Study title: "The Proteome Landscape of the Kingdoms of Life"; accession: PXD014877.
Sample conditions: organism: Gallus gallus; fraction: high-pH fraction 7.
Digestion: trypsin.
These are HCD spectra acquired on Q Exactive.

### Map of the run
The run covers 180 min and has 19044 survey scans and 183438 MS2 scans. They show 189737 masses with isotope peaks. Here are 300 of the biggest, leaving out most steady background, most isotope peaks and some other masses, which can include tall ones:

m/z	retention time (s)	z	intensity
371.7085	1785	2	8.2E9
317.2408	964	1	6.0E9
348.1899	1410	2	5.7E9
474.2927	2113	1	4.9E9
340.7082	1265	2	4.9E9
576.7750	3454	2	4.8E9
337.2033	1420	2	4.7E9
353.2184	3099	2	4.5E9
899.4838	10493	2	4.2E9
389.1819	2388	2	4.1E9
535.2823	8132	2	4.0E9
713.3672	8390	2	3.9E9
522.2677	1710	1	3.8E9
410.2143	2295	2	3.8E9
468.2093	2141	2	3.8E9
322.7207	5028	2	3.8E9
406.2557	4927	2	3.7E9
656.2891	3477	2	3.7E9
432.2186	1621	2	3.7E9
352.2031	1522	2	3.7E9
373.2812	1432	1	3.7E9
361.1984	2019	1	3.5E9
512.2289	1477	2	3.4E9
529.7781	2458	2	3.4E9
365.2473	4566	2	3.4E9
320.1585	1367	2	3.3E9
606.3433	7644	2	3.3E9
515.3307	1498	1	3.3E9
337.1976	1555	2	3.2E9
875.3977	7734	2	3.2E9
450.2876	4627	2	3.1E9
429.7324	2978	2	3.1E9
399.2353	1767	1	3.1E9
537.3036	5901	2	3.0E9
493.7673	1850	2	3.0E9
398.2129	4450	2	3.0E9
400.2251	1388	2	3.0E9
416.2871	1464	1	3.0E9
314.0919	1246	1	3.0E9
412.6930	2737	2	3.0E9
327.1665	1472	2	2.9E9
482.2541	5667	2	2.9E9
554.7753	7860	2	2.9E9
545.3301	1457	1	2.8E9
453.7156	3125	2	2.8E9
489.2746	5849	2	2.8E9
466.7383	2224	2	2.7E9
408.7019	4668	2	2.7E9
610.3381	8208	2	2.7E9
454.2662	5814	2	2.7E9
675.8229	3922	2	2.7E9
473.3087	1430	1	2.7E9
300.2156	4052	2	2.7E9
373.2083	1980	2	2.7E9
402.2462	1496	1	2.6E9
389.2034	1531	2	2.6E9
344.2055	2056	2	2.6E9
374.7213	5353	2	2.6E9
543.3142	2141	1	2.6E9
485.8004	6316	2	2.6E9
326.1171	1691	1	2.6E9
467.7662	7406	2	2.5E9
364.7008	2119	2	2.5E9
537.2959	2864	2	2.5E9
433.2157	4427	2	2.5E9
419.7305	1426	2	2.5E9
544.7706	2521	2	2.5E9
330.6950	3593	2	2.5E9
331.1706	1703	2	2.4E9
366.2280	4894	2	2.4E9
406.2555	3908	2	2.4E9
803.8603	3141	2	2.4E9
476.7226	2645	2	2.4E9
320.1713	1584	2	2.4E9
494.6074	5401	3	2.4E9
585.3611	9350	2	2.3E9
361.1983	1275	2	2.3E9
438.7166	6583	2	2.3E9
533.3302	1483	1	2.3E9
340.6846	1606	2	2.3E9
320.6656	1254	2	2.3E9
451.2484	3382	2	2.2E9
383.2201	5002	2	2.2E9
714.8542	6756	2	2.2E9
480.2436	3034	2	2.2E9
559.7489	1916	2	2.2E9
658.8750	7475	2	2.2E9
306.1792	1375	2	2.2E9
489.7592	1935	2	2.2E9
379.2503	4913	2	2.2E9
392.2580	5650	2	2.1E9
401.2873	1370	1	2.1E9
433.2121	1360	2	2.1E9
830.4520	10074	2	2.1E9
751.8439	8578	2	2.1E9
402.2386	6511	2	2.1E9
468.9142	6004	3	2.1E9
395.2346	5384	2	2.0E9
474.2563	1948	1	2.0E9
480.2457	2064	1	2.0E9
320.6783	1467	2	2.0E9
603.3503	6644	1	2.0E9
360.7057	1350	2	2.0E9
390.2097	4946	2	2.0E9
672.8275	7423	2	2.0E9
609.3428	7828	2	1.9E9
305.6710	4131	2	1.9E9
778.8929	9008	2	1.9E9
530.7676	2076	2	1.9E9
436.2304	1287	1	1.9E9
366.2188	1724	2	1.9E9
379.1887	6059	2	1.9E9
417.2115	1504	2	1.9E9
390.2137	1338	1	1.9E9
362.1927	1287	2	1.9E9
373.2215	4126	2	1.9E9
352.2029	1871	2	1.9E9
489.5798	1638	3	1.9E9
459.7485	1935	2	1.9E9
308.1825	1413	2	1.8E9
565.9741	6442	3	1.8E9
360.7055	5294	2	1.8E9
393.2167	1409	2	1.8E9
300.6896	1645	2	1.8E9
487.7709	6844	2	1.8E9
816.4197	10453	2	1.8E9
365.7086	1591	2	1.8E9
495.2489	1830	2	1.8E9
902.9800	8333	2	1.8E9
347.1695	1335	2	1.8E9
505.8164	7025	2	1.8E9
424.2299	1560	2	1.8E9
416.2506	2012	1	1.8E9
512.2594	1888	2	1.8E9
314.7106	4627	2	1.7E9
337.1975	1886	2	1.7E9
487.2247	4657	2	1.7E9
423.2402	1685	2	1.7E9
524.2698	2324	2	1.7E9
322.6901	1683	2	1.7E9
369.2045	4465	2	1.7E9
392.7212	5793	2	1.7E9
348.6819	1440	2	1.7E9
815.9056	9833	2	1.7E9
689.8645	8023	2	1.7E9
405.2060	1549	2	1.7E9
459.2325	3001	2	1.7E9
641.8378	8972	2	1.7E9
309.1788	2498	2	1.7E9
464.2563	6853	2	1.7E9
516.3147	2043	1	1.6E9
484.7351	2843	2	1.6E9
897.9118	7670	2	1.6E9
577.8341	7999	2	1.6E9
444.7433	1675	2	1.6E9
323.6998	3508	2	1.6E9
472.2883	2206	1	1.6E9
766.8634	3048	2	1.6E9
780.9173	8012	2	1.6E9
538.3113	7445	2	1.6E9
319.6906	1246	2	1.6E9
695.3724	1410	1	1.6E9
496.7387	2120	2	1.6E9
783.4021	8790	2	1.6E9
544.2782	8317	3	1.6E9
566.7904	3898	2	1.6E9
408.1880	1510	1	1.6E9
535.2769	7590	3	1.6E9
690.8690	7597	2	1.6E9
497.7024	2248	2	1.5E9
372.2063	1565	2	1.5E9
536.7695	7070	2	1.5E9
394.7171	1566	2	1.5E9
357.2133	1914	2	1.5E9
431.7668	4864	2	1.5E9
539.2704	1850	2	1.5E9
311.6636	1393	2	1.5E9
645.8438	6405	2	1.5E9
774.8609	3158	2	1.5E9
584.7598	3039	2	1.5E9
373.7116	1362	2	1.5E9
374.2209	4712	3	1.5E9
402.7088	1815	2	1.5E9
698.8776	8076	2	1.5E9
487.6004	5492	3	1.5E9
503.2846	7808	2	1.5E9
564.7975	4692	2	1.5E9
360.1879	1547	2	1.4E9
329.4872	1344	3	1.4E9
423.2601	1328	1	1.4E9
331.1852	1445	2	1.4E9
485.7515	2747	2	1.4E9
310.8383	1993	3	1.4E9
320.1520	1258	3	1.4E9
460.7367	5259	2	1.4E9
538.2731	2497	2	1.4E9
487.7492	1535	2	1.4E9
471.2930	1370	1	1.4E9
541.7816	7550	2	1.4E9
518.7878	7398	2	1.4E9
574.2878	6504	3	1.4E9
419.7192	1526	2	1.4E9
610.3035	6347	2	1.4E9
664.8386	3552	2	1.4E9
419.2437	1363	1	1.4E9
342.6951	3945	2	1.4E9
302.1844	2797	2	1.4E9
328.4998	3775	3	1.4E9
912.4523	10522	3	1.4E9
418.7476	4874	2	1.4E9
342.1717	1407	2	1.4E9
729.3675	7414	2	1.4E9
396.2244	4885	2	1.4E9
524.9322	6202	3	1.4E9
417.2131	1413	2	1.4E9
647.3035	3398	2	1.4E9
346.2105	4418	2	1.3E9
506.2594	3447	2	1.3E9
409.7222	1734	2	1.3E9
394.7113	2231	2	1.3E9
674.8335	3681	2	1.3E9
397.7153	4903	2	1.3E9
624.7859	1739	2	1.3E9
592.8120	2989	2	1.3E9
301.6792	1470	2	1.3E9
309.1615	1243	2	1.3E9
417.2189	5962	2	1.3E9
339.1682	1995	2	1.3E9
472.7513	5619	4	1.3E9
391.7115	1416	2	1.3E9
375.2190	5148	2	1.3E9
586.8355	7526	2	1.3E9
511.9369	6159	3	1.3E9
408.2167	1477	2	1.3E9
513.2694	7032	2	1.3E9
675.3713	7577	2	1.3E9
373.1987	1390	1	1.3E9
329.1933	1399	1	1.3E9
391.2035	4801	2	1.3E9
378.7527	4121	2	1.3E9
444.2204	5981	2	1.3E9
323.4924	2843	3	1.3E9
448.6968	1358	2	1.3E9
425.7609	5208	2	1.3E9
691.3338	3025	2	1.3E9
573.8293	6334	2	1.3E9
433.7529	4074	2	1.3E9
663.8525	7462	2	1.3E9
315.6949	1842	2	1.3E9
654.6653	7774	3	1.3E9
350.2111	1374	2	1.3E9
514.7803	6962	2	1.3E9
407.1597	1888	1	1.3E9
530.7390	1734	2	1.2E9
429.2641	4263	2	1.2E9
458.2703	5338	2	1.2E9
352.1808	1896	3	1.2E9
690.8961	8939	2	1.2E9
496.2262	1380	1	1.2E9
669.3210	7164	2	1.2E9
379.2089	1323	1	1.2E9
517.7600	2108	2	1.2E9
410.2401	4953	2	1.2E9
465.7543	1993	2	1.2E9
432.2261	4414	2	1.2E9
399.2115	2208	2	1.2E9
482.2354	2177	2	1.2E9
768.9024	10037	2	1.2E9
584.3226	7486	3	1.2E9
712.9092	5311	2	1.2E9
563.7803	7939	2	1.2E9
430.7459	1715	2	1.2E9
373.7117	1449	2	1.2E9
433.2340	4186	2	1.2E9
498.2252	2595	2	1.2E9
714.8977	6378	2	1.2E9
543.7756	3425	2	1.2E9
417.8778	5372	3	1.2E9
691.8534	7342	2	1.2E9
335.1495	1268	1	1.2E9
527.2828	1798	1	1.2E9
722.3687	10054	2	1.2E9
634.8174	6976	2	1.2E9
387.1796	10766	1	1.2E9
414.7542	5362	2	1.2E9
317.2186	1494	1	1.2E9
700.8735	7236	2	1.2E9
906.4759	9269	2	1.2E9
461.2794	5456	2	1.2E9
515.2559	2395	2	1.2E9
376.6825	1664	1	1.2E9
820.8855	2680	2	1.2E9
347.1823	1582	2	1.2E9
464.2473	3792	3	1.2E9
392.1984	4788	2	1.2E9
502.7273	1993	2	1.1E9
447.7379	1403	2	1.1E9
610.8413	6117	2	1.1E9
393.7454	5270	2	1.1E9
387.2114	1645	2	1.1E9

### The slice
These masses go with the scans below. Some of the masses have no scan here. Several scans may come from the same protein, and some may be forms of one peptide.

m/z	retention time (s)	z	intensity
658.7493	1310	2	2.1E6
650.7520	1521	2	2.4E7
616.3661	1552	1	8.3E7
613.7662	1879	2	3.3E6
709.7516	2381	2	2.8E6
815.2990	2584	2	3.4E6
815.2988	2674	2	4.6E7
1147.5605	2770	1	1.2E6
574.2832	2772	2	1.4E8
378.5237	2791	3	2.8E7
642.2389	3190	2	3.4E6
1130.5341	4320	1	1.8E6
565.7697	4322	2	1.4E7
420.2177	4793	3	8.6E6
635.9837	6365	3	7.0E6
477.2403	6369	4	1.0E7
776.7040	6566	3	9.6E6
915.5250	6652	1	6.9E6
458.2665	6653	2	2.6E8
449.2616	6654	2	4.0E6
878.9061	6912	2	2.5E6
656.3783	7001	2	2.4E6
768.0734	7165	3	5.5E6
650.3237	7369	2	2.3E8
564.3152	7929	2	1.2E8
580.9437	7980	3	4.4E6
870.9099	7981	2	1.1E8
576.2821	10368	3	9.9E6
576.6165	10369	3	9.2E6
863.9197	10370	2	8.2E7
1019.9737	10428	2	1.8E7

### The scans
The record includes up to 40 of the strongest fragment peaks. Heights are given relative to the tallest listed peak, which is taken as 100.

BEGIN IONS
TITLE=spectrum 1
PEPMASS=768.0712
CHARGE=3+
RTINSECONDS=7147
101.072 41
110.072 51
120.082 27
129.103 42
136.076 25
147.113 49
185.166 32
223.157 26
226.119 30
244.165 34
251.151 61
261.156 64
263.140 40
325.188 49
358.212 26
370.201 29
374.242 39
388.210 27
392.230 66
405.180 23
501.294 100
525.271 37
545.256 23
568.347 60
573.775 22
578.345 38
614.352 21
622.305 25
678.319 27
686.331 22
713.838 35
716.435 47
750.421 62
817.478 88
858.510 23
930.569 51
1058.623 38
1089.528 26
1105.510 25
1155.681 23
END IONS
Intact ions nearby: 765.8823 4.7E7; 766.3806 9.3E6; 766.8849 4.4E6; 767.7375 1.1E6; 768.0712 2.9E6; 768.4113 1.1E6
Shortlist:
* HLHIPTM[+15.9949]ENGPQLTTQILNK via the M+1 peak (secure)
From: Branched-chain-amino-acid aminotransferase (BCAT1, A0A8V0YKJ7)
Fragment matches: immonium Q at 101.07; immonium H at 110.07; y1-H2O at 129.10; y1 at 147.11; a2 at 223.16; internal PQ at 226.12; y4^2+ at 244.17; b2 at 251.15; y2 at 261.16; b3-H2O at 370.20; y3 at 374.24; b3 at 388.21; b4 at 501.29; b9^2+ at 545.26; b10^2+ at 573.78; y10^2+ at 578.35; b11^2+ at 622.31; b12^2+ at 686.33; y6 at 716.44; y7 at 817.48; y8 at 930.57; y9 at 1058.62; b9 at 1089.53; y10 at 1155.68

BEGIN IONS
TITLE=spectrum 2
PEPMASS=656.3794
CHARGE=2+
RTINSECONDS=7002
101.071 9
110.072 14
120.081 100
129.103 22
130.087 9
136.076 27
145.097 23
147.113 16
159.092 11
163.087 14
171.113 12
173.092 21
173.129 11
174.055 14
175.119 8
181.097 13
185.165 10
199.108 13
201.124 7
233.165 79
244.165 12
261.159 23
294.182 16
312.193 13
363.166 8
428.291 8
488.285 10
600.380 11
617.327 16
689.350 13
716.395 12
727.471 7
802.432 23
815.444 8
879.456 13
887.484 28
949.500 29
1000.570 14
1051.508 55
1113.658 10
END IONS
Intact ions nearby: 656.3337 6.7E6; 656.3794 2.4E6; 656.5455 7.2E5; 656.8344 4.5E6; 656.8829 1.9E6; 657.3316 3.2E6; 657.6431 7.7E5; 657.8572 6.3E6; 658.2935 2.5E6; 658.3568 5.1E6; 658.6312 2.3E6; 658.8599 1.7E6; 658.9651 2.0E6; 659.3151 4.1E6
Shortlist:
* PTLIGTEPSLGVK (probable)
From: Branched-chain-amino-acid aminotransferase (BCAT1, A0A8V0YKJ7)
Fragment matches: y1-H2O at 129.10; y1-NH3 at 130.09; y1 at 147.11; a2 at 171.11; b2-H2O at 181.10; b2 at 199.11; b3-H2O at 294.18; b3 at 312.19; y9 at 887.48; y10 at 1000.57; y11 at 1113.66

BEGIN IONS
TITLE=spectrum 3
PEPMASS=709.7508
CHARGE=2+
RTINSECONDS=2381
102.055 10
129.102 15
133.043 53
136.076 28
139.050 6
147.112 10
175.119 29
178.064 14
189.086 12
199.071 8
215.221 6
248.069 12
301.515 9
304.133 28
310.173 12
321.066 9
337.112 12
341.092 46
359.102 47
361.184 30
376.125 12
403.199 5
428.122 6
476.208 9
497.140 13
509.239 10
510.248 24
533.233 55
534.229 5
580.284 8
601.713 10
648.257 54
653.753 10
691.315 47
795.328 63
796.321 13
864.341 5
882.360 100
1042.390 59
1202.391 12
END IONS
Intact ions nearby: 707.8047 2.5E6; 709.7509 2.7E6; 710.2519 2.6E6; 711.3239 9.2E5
Shortlist:
* ESC[+57.0215]C[+57.0215]SFDGDADR (secure)
From: Phosphoacetylglucosamine mutase (PGM3, A0A8V0X823)
Fragment matches: a1 at 102.06; immonium C(cam) at 133.04; y1 at 175.12; a2 at 189.09; b2-H2O at 199.07; internal SC[+57.0215] at 248.07; internal C[+57.0215]C[+57.0215] at 321.07; b3-H2O at 359.10; y3 at 361.18; y4 at 476.21; y5 at 533.23; y10^2+ at 601.71; y6 at 648.26; y7 at 795.33; y8-H2O at 864.34; y8 at 882.36; y9 at 1042.39

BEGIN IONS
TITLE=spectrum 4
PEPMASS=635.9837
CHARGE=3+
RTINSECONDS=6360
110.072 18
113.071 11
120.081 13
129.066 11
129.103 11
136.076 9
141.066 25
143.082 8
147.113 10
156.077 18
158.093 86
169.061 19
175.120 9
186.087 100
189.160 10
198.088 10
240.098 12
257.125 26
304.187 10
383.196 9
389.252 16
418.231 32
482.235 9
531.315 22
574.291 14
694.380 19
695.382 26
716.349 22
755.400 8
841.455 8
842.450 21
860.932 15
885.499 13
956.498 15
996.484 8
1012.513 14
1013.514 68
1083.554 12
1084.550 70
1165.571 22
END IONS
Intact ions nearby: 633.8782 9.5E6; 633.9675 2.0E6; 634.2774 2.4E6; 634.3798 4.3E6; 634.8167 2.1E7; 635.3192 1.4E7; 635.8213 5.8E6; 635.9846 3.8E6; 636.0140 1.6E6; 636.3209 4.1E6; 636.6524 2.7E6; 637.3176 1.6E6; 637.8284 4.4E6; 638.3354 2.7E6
Shortlist:
* GQPDGLVLC[+57.0215]HLPHGPTAH (uncertain)
From: IMP4 homolog, U3 small nucleolar ribonucleoprotein (IMP4, A0A8V0ZXP0), if the peptide is right
Fragment matches: immonium H at 110.07; y1 at 156.08; a2 at 158.09; b2-NH3 at 169.06; b2 at 186.09; internal PDGL at 383.20; y5 at 482.24; y16^3+ at 574.29; y7 at 716.35; y16^2+ at 860.93

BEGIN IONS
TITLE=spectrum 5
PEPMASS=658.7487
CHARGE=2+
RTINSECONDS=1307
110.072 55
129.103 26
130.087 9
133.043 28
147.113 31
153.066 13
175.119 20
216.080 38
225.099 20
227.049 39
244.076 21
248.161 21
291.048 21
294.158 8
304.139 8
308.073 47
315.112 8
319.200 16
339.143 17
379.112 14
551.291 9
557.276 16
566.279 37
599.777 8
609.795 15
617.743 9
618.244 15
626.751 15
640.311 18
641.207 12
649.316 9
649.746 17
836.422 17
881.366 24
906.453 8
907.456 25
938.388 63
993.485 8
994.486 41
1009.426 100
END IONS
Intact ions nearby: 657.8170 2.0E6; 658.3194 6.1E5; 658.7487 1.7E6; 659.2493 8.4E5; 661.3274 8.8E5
Shortlist:
* C[+57.0215]M[+15.9949]AGGC[+57.0215]SEEATK (secure)
From: Branched-chain-amino-acid aminotransferase (BCAT1, A0A8V0YKJ7)
Fragment matches: y1-H2O at 129.10; y1-NH3 at 130.09; a1 at 133.04; y1 at 147.11; b2-CH4SO at 244.08; y2 at 248.16; b2 at 308.07; b3-CH4SO at 315.11; y3 at 319.20; b3 at 379.11; p-CH4SO^2+ at 626.75; p-H2O^2+ at 649.75; y8 at 881.37; y9 at 938.39; y10 at 1009.43

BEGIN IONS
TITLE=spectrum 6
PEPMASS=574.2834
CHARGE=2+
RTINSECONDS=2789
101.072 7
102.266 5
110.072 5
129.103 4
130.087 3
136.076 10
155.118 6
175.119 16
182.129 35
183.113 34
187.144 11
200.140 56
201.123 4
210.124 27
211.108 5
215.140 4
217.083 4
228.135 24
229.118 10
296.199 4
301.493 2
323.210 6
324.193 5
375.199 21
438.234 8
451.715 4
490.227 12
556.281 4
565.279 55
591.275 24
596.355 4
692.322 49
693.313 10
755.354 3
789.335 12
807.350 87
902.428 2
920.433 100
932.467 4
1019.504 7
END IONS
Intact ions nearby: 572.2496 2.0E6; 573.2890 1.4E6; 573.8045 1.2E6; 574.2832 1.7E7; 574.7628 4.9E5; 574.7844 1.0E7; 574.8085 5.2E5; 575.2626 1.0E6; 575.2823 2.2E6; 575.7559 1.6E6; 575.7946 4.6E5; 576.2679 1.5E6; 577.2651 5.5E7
Shortlist:
* QVIDTTDAER (secure)
From: Phosphoacetylglucosamine mutase (PGM3, A0A8V0X823)
Fragment matches: a1 at 101.07; y1 at 175.12; a2 at 200.14; internal ID-CO at 201.12; b2-H2O at 210.12; b2-NH3 at 211.11; internal DT at 217.08; b2 at 228.14; internal ID at 229.12; b3-H2O at 323.21; b3-NH3 at 324.19; y3 at 375.20; b4-H2O at 438.23; y8-H2O^2+ at 451.72; y4 at 490.23; p-H2O^2+ at 565.28; y5 at 591.28; y6 at 692.32; b7-H2O at 755.35; y7-H2O at 789.34; y7 at 807.35; y8-H2O at 902.43; y8 at 920.43; y9 at 1019.50

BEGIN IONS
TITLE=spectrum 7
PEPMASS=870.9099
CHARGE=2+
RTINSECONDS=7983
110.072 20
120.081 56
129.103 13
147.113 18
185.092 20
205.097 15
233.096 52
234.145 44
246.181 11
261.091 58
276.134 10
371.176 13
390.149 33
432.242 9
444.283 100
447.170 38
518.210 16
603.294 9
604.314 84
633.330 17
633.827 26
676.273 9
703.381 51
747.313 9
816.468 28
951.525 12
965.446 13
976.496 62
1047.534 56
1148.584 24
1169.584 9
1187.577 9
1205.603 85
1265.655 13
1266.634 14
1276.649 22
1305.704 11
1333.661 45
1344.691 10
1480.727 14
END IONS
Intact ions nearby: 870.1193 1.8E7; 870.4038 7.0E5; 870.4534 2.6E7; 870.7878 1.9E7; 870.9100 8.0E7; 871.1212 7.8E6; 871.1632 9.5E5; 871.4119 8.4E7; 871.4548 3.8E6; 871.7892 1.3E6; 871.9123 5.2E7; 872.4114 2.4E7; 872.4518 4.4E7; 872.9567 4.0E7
Shortlist:
* EMFGAGTAC[+57.0215]IVC[+57.0215]PISK (secure)
From: Branched-chain-amino-acid aminotransferase (BCAT1, A0A8V0YKJ7)
Fragment matches: immonium F at 120.08; y1-H2O at 129.10; y1 at 147.11; internal FG at 205.10; a2 at 233.10; y2 at 234.15; b2 at 261.09; internal FGA at 276.13; internal C[+57.0215]PI at 371.18; b3-H2O at 390.15; y4 at 444.28; b4-H2O at 447.17; b5-H2O at 518.21; y5 at 604.31; b7-H2O at 676.27; y6 at 703.38; b8-H2O at 747.31; y7 at 816.47; y8 at 976.50; y9 at 1047.53; y10 at 1148.58; y11 at 1205.60; y12 at 1276.65; y13 at 1333.66; y14 at 1480.73

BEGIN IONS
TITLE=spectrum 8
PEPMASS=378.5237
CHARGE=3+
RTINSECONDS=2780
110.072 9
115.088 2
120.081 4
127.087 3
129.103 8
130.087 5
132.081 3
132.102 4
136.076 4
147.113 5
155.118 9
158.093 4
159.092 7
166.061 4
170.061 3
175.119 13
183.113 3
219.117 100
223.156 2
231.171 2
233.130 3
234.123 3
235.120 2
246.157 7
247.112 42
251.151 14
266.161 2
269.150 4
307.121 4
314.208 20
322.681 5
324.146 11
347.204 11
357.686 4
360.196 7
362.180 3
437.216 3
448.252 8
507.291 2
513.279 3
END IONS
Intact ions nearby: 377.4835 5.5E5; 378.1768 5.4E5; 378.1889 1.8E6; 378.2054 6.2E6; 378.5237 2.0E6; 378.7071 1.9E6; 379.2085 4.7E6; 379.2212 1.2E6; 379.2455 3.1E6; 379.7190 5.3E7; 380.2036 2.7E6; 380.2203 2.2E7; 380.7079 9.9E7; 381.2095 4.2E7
Shortlist:
* WHPYTTTAR via the M+1 peak (secure)
From: IMP4 homolog, U3 small nucleolar ribonucleoprotein (IMP4, A0A8V0ZXP0)
Fragment matches: immonium H at 110.07; immonium Y at 136.08; y1-NH3 at 158.09; immonium W at 159.09; y1 at 175.12; y2 at 246.16; b2 at 324.15; y3 at 347.20; y4 at 448.25

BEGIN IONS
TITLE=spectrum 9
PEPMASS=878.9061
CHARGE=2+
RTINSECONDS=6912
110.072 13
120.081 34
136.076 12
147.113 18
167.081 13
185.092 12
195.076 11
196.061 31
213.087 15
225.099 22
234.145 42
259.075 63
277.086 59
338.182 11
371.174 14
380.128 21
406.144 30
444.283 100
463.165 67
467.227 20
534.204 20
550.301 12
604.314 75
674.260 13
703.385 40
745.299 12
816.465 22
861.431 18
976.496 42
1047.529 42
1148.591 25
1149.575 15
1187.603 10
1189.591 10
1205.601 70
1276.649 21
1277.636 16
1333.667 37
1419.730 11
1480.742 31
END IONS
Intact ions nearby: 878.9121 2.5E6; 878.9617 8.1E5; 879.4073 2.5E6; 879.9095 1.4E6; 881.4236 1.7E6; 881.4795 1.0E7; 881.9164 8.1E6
Compared with scan 7, this peptide measures about 15.99 Da heavier. The peaks in common include scan 7's y7, y8, y9, y10, y11, y12, y13 and y14. Shifted by that mass: scan 7's b2 to 277.09.
Shortlist:
* EM[+15.9949]FGAGTAC[+57.0215]IVC[+57.0215]PISK (secure)
From: Branched-chain-amino-acid aminotransferase (BCAT1, A0A8V0YKJ7)
Fragment matches: immonium F at 120.08; y1 at 147.11; b2-CH4SO at 213.09; y2 at 234.15; b2-H2O at 259.08; b2 at 277.09; internal C[+57.0215]PI at 371.17; b3-H2O at 406.14; y4 at 444.28; b4-H2O at 463.17; b5-H2O at 534.20; y5 at 604.31; y6 at 703.39; y7 at 816.47; y8 at 976.50; y9 at 1047.53; y10 at 1148.59; y11-H2O at 1187.60; y11 at 1205.60; y12 at 1276.65; y13 at 1333.67; y14 at 1480.74

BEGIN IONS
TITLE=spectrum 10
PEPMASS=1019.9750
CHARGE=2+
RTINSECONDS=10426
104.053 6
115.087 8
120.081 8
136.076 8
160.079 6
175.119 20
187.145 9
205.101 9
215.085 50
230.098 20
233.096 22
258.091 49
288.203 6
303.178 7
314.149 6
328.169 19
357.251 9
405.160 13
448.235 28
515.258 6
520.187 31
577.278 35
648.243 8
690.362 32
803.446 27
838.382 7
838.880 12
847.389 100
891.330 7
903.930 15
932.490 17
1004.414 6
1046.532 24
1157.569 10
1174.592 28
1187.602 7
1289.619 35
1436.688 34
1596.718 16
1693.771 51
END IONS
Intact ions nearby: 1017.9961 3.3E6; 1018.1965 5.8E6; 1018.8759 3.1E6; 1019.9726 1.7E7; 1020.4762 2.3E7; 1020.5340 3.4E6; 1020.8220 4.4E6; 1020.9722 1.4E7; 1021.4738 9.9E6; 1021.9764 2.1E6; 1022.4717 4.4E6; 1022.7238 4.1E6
Shortlist:
* MTLPC[+57.0215]FDQNELLEC[+57.0215]IR (secure)
From: Branched-chain-amino-acid aminotransferase (BCAT1, A0A8V0YKJ7)
Fragment matches: immonium M at 104.05; immonium F at 120.08; y1 at 175.12; a2 at 205.10; b2-H2O at 215.09; internal PC[+57.0215]-CO at 230.10; b2 at 233.10; internal PC[+57.0215] at 258.09; y2 at 288.20; b3-H2O at 328.17; internal PC[+57.0215]F at 405.16; y3 at 448.24; y8-NH3^2+ at 515.26; internal PC[+57.0215]FD at 520.19; y4 at 577.28; internal PC[+57.0215]FDQ at 648.24; y5 at 690.36; y6 at 803.45; y13-H2O^2+ at 838.38; y13-NH3^2+ at 838.88; y13^2+ at 847.39; y14^2+ at 903.93; y7 at 932.49; y8 at 1046.53; y9-NH3 at 1157.57; y9 at 1174.59; y10 at 1289.62; y11 at 1436.69; y12 at 1596.72; y13 at 1693.77

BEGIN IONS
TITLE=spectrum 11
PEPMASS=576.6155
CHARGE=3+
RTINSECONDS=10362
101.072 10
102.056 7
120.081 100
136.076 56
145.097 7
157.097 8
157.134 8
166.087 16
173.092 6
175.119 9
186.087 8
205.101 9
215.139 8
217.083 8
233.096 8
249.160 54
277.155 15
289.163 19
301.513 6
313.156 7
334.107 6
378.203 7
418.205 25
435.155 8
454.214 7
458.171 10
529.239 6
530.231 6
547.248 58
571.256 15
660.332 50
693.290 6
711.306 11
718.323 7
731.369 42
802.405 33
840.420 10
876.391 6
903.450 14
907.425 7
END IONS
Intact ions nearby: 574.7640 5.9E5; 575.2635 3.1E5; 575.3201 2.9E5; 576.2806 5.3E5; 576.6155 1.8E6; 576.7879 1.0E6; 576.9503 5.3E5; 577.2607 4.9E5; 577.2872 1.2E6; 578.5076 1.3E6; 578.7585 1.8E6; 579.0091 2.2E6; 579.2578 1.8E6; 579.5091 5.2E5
Shortlist:
* YITMSDLTAALEENR via the M+1 peak (secure)
From: Branched-chain-amino-acid aminotransferase (BCAT1, A0A8V0YKJ7)
Fragment matches: immonium E at 102.06; immonium Y at 136.08; internal TA-CO at 145.10; internal TA at 173.09; y1 at 175.12; internal TM-CO at 205.10; internal IT at 215.14; internal TM at 233.10; a2 at 249.16; b2 at 277.16; y2 at 289.16; internal MSD at 334.11; b3 at 378.20; y3 at 418.21; internal TMSD at 435.16; y4-H2O at 529.24; y4 at 547.25; y5 at 660.33; b6-H2O at 693.29; b6 at 711.31; y6 at 731.37; y7 at 802.41; y8 at 903.45; b8-H2O at 907.43

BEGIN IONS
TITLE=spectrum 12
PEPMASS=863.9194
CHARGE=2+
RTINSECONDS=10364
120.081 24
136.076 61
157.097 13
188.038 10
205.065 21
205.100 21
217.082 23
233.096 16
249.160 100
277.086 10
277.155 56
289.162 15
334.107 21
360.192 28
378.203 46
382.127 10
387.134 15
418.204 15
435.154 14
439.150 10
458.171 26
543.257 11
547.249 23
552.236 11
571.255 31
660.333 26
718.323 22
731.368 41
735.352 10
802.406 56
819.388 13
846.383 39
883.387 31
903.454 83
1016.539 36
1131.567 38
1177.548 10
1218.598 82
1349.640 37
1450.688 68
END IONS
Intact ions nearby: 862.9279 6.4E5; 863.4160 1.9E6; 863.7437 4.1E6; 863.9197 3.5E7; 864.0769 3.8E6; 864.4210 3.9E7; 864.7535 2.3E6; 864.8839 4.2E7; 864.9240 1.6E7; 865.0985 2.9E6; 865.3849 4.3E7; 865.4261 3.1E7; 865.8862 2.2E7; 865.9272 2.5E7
Shortlist:
* YITMSDLTAALEENR (secure)
From: Branched-chain-amino-acid aminotransferase (BCAT1, A0A8V0YKJ7)
Fragment matches: immonium Y at 136.08; internal TM-CO at 205.10; internal TM at 233.10; a2 at 249.16; b2 at 277.16; y2 at 289.16; internal MSD at 334.11; b3-H2O at 360.19; b3 at 378.20; y3 at 418.20; internal TMSD at 435.15; y4 at 547.25; y5 at 660.33; y6 at 731.37; y7 at 802.41; y8 at 903.45; y9 at 1016.54; y10 at 1131.57; y11 at 1218.60; y12 at 1349.64; y13 at 1450.69

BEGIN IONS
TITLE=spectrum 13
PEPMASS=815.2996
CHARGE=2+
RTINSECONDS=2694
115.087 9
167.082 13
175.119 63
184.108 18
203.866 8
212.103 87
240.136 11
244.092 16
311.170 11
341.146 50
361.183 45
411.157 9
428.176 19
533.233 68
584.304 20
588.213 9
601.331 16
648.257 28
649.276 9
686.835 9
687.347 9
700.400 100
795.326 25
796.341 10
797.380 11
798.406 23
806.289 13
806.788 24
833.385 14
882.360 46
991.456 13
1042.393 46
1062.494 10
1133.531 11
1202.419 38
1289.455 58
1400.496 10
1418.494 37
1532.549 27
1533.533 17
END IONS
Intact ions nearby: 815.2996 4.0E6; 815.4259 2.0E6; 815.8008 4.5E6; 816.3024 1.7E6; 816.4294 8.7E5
Relative to scan 3, this peptide measures about 211.10 Da heavier. The peaks in common include scan 3's y1, y3, y5, y6, y7, y8 and y9.
Shortlist:
* PNESC[+57.0215]C[+57.0215]SFDGDADR (secure)
From: Phosphoacetylglucosamine mutase (PGM3, A0A8V0X823)
Fragment matches: y1 at 175.12; a2 at 184.11; b2 at 212.10; internal NE at 244.09; b3 at 341.15; y3 at 361.18; b4 at 428.18; y5 at 533.23; b5 at 588.21; y6 at 648.26; y7 at 795.33; p-H2O^2+ at 806.29; p-NH3^2+ at 806.79; y8 at 882.36; y9 at 1042.39; y10 at 1202.42; y11 at 1289.46; y12-H2O at 1400.50; y12 at 1418.49; y13 at 1532.55

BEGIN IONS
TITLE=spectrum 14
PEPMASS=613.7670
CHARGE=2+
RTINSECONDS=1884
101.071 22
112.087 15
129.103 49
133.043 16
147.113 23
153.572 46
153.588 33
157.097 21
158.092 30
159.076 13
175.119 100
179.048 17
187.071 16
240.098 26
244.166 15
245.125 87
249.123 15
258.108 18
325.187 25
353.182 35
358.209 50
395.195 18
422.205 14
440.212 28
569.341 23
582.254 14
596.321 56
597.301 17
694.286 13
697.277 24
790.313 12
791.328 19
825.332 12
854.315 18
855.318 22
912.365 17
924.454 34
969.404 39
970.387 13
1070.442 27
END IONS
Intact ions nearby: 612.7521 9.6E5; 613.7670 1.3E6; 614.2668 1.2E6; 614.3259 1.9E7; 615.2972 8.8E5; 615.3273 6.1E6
Shortlist:
* GVTGSQDDEYR (secure)
From: IMP4 homolog, U3 small nucleolar ribonucleoprotein (IMP4, A0A8V0ZXP0)
Fragment matches: immonium Q at 101.07; immonium R-NH3 at 112.09; a2 at 129.10; b2 at 157.10; y1-NH3 at 158.09; y1 at 175.12; y4 at 582.25; y5 at 697.28; y6 at 825.33; y7 at 912.37; y8 at 969.40; y9 at 1070.44

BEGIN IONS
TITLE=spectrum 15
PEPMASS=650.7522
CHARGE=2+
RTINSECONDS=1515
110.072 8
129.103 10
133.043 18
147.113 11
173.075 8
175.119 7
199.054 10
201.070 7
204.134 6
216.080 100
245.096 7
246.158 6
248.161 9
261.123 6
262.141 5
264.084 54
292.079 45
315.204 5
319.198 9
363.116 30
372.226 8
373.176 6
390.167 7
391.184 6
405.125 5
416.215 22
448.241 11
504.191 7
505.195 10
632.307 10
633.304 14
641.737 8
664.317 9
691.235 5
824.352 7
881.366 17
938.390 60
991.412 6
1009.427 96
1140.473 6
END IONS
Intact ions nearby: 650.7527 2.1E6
Against scan 5, this peptide measures about 15.99 Da lighter. Recurring here: scan 5's y1, y2, y3, y8, y9 and y10. Shifted by that mass: scan 5's b2 to 292.08, b3 to 363.12.
Shortlist:
* C[+57.0215]MAGGC[+57.0215]SEEATK (secure)
From: Branched-chain-amino-acid aminotransferase (BCAT1, A0A8V0YKJ7)
Fragment matches: y1-H2O at 129.10; a1 at 133.04; y1 at 147.11; y2 at 248.16; a2 at 264.08; b2 at 292.08; y3 at 319.20; b3 at 363.12; y4 at 448.24; y6 at 664.32; y7 at 824.35; y8 at 881.37; y9 at 938.39; y10-H2O at 991.41; y10 at 1009.43; y11 at 1140.47

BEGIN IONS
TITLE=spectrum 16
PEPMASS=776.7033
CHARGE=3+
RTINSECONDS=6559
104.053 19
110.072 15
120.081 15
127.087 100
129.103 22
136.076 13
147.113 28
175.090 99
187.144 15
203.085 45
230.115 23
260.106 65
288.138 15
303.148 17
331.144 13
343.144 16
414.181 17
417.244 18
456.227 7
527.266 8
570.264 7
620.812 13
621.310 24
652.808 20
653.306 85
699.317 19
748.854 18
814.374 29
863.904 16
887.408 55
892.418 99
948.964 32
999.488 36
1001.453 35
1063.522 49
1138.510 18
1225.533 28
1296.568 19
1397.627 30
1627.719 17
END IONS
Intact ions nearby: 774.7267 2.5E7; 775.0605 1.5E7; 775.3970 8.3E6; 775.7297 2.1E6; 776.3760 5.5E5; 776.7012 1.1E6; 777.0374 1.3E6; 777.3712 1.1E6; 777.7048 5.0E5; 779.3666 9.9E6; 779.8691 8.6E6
Shortlist:
* AMGATIGVMVTASHNPEEDNGVK (secure)
From: Phosphoacetylglucosamine mutase (PGM3, A0A8V0X823)
Fragment matches: immonium M at 104.05; immonium H at 110.07; y1-H2O at 129.10; y1 at 147.11; a2 at 175.09; b2 at 203.09; internal GAT at 230.12; b3 at 260.11; internal GVM at 288.14; a4 at 303.15; b4 at 331.14; b5-H2O at 414.18; y4 at 417.24; b6-H2O at 527.27; y13^2+ at 699.32; y14^2+ at 748.85; y15^2+ at 814.37; y16^2+ at 863.90; y8 at 887.41; y17^2+ at 892.42; y18^2+ at 948.96; y19^2+ at 999.49; y9 at 1001.45; y21^2+ at 1063.52; y10 at 1138.51; y11 at 1225.53; y12 at 1296.57; y13 at 1397.63; y15 at 1627.72

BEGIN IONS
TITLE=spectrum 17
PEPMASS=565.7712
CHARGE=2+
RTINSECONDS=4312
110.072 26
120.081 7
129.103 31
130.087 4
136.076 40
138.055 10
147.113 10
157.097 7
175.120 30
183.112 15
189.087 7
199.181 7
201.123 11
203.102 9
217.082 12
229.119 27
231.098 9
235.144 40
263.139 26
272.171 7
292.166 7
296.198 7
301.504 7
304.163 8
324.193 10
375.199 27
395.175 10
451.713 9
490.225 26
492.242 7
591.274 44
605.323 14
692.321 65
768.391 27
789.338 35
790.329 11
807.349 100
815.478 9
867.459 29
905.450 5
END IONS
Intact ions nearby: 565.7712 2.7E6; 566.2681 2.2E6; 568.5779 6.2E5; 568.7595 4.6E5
Compared with scan 6, this peptide measures about 17.02 Da lighter. Shared peaks include that scan's y1, y3, y4, y5, y6 and y7.
Shortlist:
* [-17.0265]-QVIDTTDAER (secure)
From: Phosphoacetylglucosamine mutase (PGM3, A0A8V0X823)
Fragment matches: y1 at 175.12; a2 at 183.11; internal DT-CO at 189.09; internal ID-CO at 201.12; internal TT at 203.10; internal DT at 217.08; internal ID at 229.12; a3 at 296.20; y2 at 304.16; b3 at 324.19; y3 at 375.20; y7-H2O^2+ at 395.18; y8-H2O^2+ at 451.71; y4 at 490.23; y5 at 591.27; y6 at 692.32; y7-H2O at 789.34; y7-NH3 at 790.33; y7 at 807.35
Further peaks fit a co-eluting peptide: VYVYINSGSK (2+, m/z 565.30): y1 at 147.11; b2 at 263.14; y5 at 492.24; y6 at 605.32; y7 at 768.39; y8 at 867.46

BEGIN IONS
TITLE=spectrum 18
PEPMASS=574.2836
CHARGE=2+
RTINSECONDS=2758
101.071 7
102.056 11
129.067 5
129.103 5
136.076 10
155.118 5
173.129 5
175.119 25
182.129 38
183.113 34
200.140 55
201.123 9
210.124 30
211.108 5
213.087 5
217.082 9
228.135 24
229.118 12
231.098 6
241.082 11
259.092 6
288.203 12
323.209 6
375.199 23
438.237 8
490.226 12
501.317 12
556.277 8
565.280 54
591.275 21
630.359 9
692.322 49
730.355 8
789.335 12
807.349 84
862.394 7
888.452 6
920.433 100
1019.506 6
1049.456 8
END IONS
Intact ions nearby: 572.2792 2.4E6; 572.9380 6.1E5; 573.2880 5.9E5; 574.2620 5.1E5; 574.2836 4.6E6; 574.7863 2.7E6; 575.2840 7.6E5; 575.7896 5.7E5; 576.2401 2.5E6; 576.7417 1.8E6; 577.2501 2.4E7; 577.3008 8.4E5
The same precursor as scan 6. Recurring here: that scan's y1, y3, y4, y5, y6, y7, y8 and y9.
Shortlist:
* QVIDTTDAER (secure)
From: Phosphoacetylglucosamine mutase (PGM3, A0A8V0X823)
Fragment matches: a1 at 101.07; immonium E at 102.06; y1 at 175.12; a2 at 200.14; internal ID-CO at 201.12; b2-H2O at 210.12; b2-NH3 at 211.11; internal DT at 217.08; b2 at 228.14; internal ID at 229.12; b3-H2O at 323.21; y3 at 375.20; b4-H2O at 438.24; y4 at 490.23; p-H2O^2+ at 565.28; y5 at 591.28; y6 at 692.32; y7-H2O at 789.34; y7 at 807.35; y8 at 920.43; y9 at 1019.51

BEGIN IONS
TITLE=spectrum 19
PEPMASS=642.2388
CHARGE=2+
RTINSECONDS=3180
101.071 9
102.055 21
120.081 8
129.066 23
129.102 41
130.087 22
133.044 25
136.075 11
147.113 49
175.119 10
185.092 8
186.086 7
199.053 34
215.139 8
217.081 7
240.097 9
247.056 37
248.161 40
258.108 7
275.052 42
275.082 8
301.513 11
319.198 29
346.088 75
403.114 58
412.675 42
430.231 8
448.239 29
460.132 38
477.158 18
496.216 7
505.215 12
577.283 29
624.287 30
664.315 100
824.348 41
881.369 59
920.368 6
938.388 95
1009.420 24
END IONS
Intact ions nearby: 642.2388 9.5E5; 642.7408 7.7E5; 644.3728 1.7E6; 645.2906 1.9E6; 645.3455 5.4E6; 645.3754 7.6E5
Relative to scan 15, the neutral mass is about 17.03 Da lighter. Shared peaks include that scan's y2, y3, y4, y6, y7, y8, y9 and y10. Moved by the same mass: that scan's b2 to 275.05, b3 to 346.09.
Shortlist:
* C[+39.9949]MAGGC[+57.0215]SEEATK (favoured)
From: Branched-chain-amino-acid aminotransferase (BCAT1, A0A8V0YKJ7), if the peptide is right
Fragment matches: internal AG-CO at 101.07; immonium E at 102.06; internal AG at 129.07; y1-H2O at 129.10; y1-NH3 at 130.09; immonium C(cam) at 133.04; y1 at 147.11; internal AGG at 186.09; internal SE at 217.08; a2 at 247.06; y2 at 248.16; b2 at 275.05; internal GGC[+57.0215] at 275.08; y3 at 319.20; b3 at 346.09; b4 at 403.11; y7^2+ at 412.68; y4-H2O at 430.23; y4 at 448.24; b5 at 460.13; y10-H2O^2+ at 496.22; y10^2+ at 505.22; y5 at 577.28; y6 at 664.32; y7 at 824.35; y8 at 881.37; y9-H2O at 920.37; y9 at 938.39; y10 at 1009.42

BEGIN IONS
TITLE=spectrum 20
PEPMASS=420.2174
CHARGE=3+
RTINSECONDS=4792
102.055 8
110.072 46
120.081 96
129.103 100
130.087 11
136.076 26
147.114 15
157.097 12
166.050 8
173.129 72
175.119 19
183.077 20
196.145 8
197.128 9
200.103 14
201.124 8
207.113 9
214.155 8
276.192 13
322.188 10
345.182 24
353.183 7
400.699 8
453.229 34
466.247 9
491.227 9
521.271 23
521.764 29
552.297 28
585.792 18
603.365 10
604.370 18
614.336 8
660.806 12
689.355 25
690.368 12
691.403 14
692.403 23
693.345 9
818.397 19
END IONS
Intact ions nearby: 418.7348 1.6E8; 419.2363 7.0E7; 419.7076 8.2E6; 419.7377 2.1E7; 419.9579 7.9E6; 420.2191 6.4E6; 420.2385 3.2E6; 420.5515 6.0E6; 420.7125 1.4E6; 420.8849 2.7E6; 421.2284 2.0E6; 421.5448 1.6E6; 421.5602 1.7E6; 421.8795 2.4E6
Shortlist:
* AQQLEHVMFR (secure)
From: Phosphoacetylglucosamine mutase (PGM3, A0A8V0X823)
Fragment matches: immonium E at 102.06; immonium H at 110.07; immonium F at 120.08; y1 at 175.12; b2-NH3 at 183.08; b2 at 200.10; y2 at 322.19; y5^2+ at 345.18; y6-H2O^2+ at 400.70; y3 at 453.23; y7^2+ at 466.25; y8-H2O^2+ at 521.27; y8-NH3^2+ at 521.76; y4 at 552.30; y9-NH3^2+ at 585.79; y5 at 689.36; y6 at 818.40

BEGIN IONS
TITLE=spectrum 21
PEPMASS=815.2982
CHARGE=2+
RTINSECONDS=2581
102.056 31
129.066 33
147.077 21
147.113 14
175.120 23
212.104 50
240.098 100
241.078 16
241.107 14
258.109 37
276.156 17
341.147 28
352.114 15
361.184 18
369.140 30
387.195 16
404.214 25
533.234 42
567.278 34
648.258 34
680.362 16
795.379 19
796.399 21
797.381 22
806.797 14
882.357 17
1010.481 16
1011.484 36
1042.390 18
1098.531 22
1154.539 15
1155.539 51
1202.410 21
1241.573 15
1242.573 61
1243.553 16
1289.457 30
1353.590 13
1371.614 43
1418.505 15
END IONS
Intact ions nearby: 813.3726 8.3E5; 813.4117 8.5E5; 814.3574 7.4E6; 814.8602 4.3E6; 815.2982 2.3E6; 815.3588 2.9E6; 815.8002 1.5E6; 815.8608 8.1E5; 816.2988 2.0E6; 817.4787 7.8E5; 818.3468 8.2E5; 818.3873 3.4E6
The same precursor as scan 13, but 2 min earlier. The peaks in common include scan 13's y1, y3, y5, y6, y8, y9, y11 and y12.
Shortlist:
* PNESC[+57.0215]C[+57.0215]SFDGDADR (secure)
From: Phosphoacetylglucosamine mutase (PGM3, A0A8V0X823)
Fragment matches: immonium E at 102.06; y1 at 175.12; b2 at 212.10; b3 at 341.15; y3 at 361.18; y5 at 533.23; y6 at 648.26; y8 at 882.36; y9 at 1042.39; y11 at 1289.46; y12 at 1418.51

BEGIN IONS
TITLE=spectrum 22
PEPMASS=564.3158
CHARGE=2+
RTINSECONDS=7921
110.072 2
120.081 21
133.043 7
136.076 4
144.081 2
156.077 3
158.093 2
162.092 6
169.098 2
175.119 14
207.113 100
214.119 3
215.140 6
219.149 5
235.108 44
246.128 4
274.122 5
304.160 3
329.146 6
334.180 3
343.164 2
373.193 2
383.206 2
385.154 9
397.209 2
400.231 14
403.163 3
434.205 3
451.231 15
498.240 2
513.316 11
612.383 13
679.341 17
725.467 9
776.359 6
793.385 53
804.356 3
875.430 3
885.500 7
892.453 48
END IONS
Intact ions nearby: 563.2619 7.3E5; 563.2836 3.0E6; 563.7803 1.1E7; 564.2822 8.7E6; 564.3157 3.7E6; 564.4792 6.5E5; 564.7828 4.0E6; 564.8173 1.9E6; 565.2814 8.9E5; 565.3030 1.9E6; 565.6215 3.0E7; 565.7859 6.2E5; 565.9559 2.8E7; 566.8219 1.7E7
Shortlist:
* ELC[+57.0215]LVIPGAR (secure)
From: IMP4 homolog, U3 small nucleolar ribonucleoprotein (IMP4, A0A8V0ZXP0)
Fragment matches: immonium C(cam) at 133.04; y1-NH3 at 158.09; y1 at 175.12; a2 at 215.14; internal C[+57.0215]LV at 373.19; y4-NH3 at 383.21; b3-H2O at 385.15; y4 at 400.23; b3 at 403.16; b4-H2O at 498.24; y5 at 513.32; y6 at 612.38; y7 at 725.47; y8 at 885.50

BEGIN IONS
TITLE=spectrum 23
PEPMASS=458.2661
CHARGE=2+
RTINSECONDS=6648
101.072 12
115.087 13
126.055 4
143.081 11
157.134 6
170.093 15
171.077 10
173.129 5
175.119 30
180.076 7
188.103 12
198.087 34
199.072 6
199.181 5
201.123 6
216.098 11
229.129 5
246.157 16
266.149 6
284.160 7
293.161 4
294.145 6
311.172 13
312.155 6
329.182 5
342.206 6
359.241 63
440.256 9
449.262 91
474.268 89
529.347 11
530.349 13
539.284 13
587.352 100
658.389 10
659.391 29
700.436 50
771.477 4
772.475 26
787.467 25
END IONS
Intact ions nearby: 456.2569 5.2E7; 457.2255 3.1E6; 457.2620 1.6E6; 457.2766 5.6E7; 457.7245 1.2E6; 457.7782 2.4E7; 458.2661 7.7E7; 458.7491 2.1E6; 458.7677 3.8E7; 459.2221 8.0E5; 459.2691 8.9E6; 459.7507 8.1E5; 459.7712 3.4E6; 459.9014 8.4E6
Shortlist:
* QSILDLAR (secure)
From: Branched-chain-amino-acid aminotransferase (BCAT1, A0A8V0YKJ7)
Fragment matches: a1 at 101.07; internal SI-CO at 173.13; y1 at 175.12; a2 at 188.10; b2-H2O at 198.09; b2-NH3 at 199.07; internal SI at 201.12; b2 at 216.10; y2-NH3 at 229.13; y2 at 246.16; b3-H2O at 311.17; b3-NH3 at 312.16; b3 at 329.18; y6-NH3^2+ at 342.21; y3 at 359.24; p-H2O^2+ at 449.26; y4 at 474.27; b5-H2O at 539.28; y5 at 587.35; y6 at 700.44; y7 at 787.47

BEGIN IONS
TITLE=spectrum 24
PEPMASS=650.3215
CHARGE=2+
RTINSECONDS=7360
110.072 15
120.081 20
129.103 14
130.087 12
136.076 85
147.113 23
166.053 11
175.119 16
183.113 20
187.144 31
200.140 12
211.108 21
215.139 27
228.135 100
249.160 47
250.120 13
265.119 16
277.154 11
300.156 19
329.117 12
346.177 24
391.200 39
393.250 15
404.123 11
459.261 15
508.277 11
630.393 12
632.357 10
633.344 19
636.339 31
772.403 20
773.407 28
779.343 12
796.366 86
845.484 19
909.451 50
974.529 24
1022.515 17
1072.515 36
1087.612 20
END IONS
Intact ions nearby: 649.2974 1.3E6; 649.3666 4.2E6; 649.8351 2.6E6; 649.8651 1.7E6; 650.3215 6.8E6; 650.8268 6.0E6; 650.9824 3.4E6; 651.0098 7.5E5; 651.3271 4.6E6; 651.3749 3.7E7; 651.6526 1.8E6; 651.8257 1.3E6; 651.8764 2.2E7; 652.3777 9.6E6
Shortlist:
* LNYLC[+57.0215]GADFVK (secure)
From: Phosphoacetylglucosamine mutase (PGM3, A0A8V0X823)
Fragment matches: immonium F at 120.08; y1-H2O at 129.10; y1-NH3 at 130.09; immonium Y at 136.08; y1 at 147.11; a2 at 200.14; b2-NH3 at 211.11; b2 at 228.14; internal YL-CO at 249.16; internal YL at 277.15; b3 at 391.20; y3 at 393.25; internal C[+57.0215]GAD at 404.12; y4 at 508.28; y6 at 636.34; y7-NH3 at 779.34; y7 at 796.37; y8 at 909.45; y9 at 1072.52

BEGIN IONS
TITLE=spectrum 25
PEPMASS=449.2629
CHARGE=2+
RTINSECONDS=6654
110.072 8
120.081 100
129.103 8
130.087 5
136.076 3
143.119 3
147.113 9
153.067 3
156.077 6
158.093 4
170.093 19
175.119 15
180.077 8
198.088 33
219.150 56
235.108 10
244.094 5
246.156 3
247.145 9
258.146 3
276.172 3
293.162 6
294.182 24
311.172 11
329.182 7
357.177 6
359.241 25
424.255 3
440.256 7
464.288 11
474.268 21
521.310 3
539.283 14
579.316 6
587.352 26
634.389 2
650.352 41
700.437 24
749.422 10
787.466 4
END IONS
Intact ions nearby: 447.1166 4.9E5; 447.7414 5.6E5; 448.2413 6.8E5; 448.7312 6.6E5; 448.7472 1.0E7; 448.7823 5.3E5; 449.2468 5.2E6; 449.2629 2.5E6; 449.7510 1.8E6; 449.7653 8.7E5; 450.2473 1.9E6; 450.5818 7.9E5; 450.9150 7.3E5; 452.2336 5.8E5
Compared with scan 23, the neutral mass is about 18.01 Da lighter. Recurring here: that scan's y1, y2, y3, y4, y5 and y6. Moved by the same mass: that scan's b2 to 198.09, b3 to 311.17.
Shortlist:
* QS[-18.0106]ILDLAR (probable)
From: Branched-chain-amino-acid aminotransferase (BCAT1, A0A8V0YKJ7)
Fragment matches: y1-NH3 at 158.09; a2 at 170.09; y1 at 175.12; b2-H2O at 180.08; b2 at 198.09; y2 at 246.16; b3-H2O at 293.16; y5^2+ at 294.18; b3 at 311.17; y3 at 359.24; b4 at 424.26; p-H2O^2+ at 440.26; y4 at 474.27; b5 at 539.28; y5 at 587.35; y6 at 700.44

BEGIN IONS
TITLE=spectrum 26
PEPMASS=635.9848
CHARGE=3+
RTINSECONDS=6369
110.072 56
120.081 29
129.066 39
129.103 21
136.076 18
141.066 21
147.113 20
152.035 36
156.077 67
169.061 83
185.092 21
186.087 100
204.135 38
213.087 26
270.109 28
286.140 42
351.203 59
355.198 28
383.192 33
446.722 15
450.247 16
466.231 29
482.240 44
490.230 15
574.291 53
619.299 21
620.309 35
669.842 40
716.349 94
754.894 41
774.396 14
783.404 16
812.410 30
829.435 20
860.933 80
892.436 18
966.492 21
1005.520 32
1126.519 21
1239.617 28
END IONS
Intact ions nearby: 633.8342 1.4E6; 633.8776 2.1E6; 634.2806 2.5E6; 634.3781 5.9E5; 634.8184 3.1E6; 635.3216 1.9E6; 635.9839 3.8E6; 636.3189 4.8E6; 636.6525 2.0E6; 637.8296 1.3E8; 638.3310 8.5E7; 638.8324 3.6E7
Shortlist:
* GQPDGLVLC[+57.0215]HLPHGPTAH (secure)
From: IMP4 homolog, U3 small nucleolar ribonucleoprotein (IMP4, A0A8V0ZXP0)
Fragment matches: immonium H at 110.07; y1 at 156.08; b2-NH3 at 169.06; internal PD-CO at 185.09; b2 at 186.09; internal PD at 213.09; internal PDG at 270.11; internal DGL at 286.14; internal PDGL at 383.19; y5 at 482.24; y16^3+ at 574.29; y6 at 619.30; y11^2+ at 620.31; y12^2+ at 669.84; y7 at 716.35; y14^2+ at 754.89; y15^2+ at 812.41; y8 at 829.44; y16^2+ at 860.93; y9 at 966.49; y10 at 1126.52; y11 at 1239.62

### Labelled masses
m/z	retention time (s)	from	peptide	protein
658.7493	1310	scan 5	C[+57.0215]M[+15.9949]AGGC[+57.0215]SEEATK	BCAT1
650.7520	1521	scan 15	C[+57.0215]MAGGC[+57.0215]SEEATK	BCAT1
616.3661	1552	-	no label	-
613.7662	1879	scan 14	GVTGSQDDEYR	IMP4
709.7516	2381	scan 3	ESC[+57.0215]C[+57.0215]SFDGDADR	PGM3
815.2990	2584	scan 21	PNESC[+57.0215]C[+57.0215]SFDGDADR	PGM3
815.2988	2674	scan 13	PNESC[+57.0215]C[+57.0215]SFDGDADR	PGM3
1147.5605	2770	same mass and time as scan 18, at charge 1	QVIDTTDAER	PGM3
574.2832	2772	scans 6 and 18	QVIDTTDAER	PGM3
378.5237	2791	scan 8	WHPYTTTAR via the M+1 peak	IMP4
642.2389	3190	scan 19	C[+39.9949]MAGGC[+57.0215]SEEATK (uncertain)	BCAT1, if the peptide is right
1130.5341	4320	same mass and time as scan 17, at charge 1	[-17.0265]-QVIDTTDAER	PGM3
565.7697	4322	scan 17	[-17.0265]-QVIDTTDAER	PGM3
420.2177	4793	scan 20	AQQLEHVMFR	PGM3
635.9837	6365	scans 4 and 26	GQPDGLVLC[+57.0215]HLPHGPTAH	IMP4
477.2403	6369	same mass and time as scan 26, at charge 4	GQPDGLVLC[+57.0215]HLPHGPTAH	IMP4
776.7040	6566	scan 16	AMGATIGVMVTASHNPEEDNGVK	PGM3
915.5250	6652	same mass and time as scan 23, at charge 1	QSILDLAR	BCAT1
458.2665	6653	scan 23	QSILDLAR	BCAT1
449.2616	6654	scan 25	QS[-18.0106]ILDLAR	BCAT1
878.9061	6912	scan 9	EM[+15.9949]FGAGTAC[+57.0215]IVC[+57.0215]PISK	BCAT1
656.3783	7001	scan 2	PTLIGTEPSLGVK	BCAT1
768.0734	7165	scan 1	HLHIPTM[+15.9949]ENGPQLTTQILNK via the M+1 peak	BCAT1
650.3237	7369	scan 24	LNYLC[+57.0215]GADFVK	PGM3
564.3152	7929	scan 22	ELC[+57.0215]LVIPGAR	IMP4
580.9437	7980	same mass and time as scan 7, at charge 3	EMFGAGTAC[+57.0215]IVC[+57.0215]PISK	BCAT1
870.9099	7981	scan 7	EMFGAGTAC[+57.0215]IVC[+57.0215]PISK	BCAT1
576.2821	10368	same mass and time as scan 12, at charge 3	YITMSDLTAALEENR	BCAT1
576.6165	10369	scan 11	YITMSDLTAALEENR via the M+1 peak	BCAT1
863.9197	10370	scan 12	YITMSDLTAALEENR	BCAT1
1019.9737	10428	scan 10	MTLPC[+57.0215]FDQNELLEC[+57.0215]IR	BCAT1

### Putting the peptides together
- Scans 1, 2, 5, 7, 9, 10, 11, 12, 15, 23 and 25: 7 peptides of Branched-chain-amino-acid aminotransferase (BCAT1, A0A8V0YKJ7). These scans cover residues 8-19, 146-161, 183-195, 311-318, 329-343, 346-361 and 368-387 of its 405 residues. Scan 19 may belong here too.
- Scans 3, 6, 13, 16, 17, 18, 20, 21 and 24: 6 peptides of Phosphoacetylglucosamine mutase (PGM3, A0A8V0X823). These scans cover residues 62-71, 82-104, 275-285, 298-311 and 491-500 of its 572 residues.
- Scans 8, 14, 22 and 26: 4 peptides of IMP4 homolog, U3 small nucleolar ribonucleoprotein (IMP4, A0A8V0ZXP0). These scans cover residues 70-80, 107-116, 148-165 and 278-286 of its 294 residues. Scan 4 may belong here too.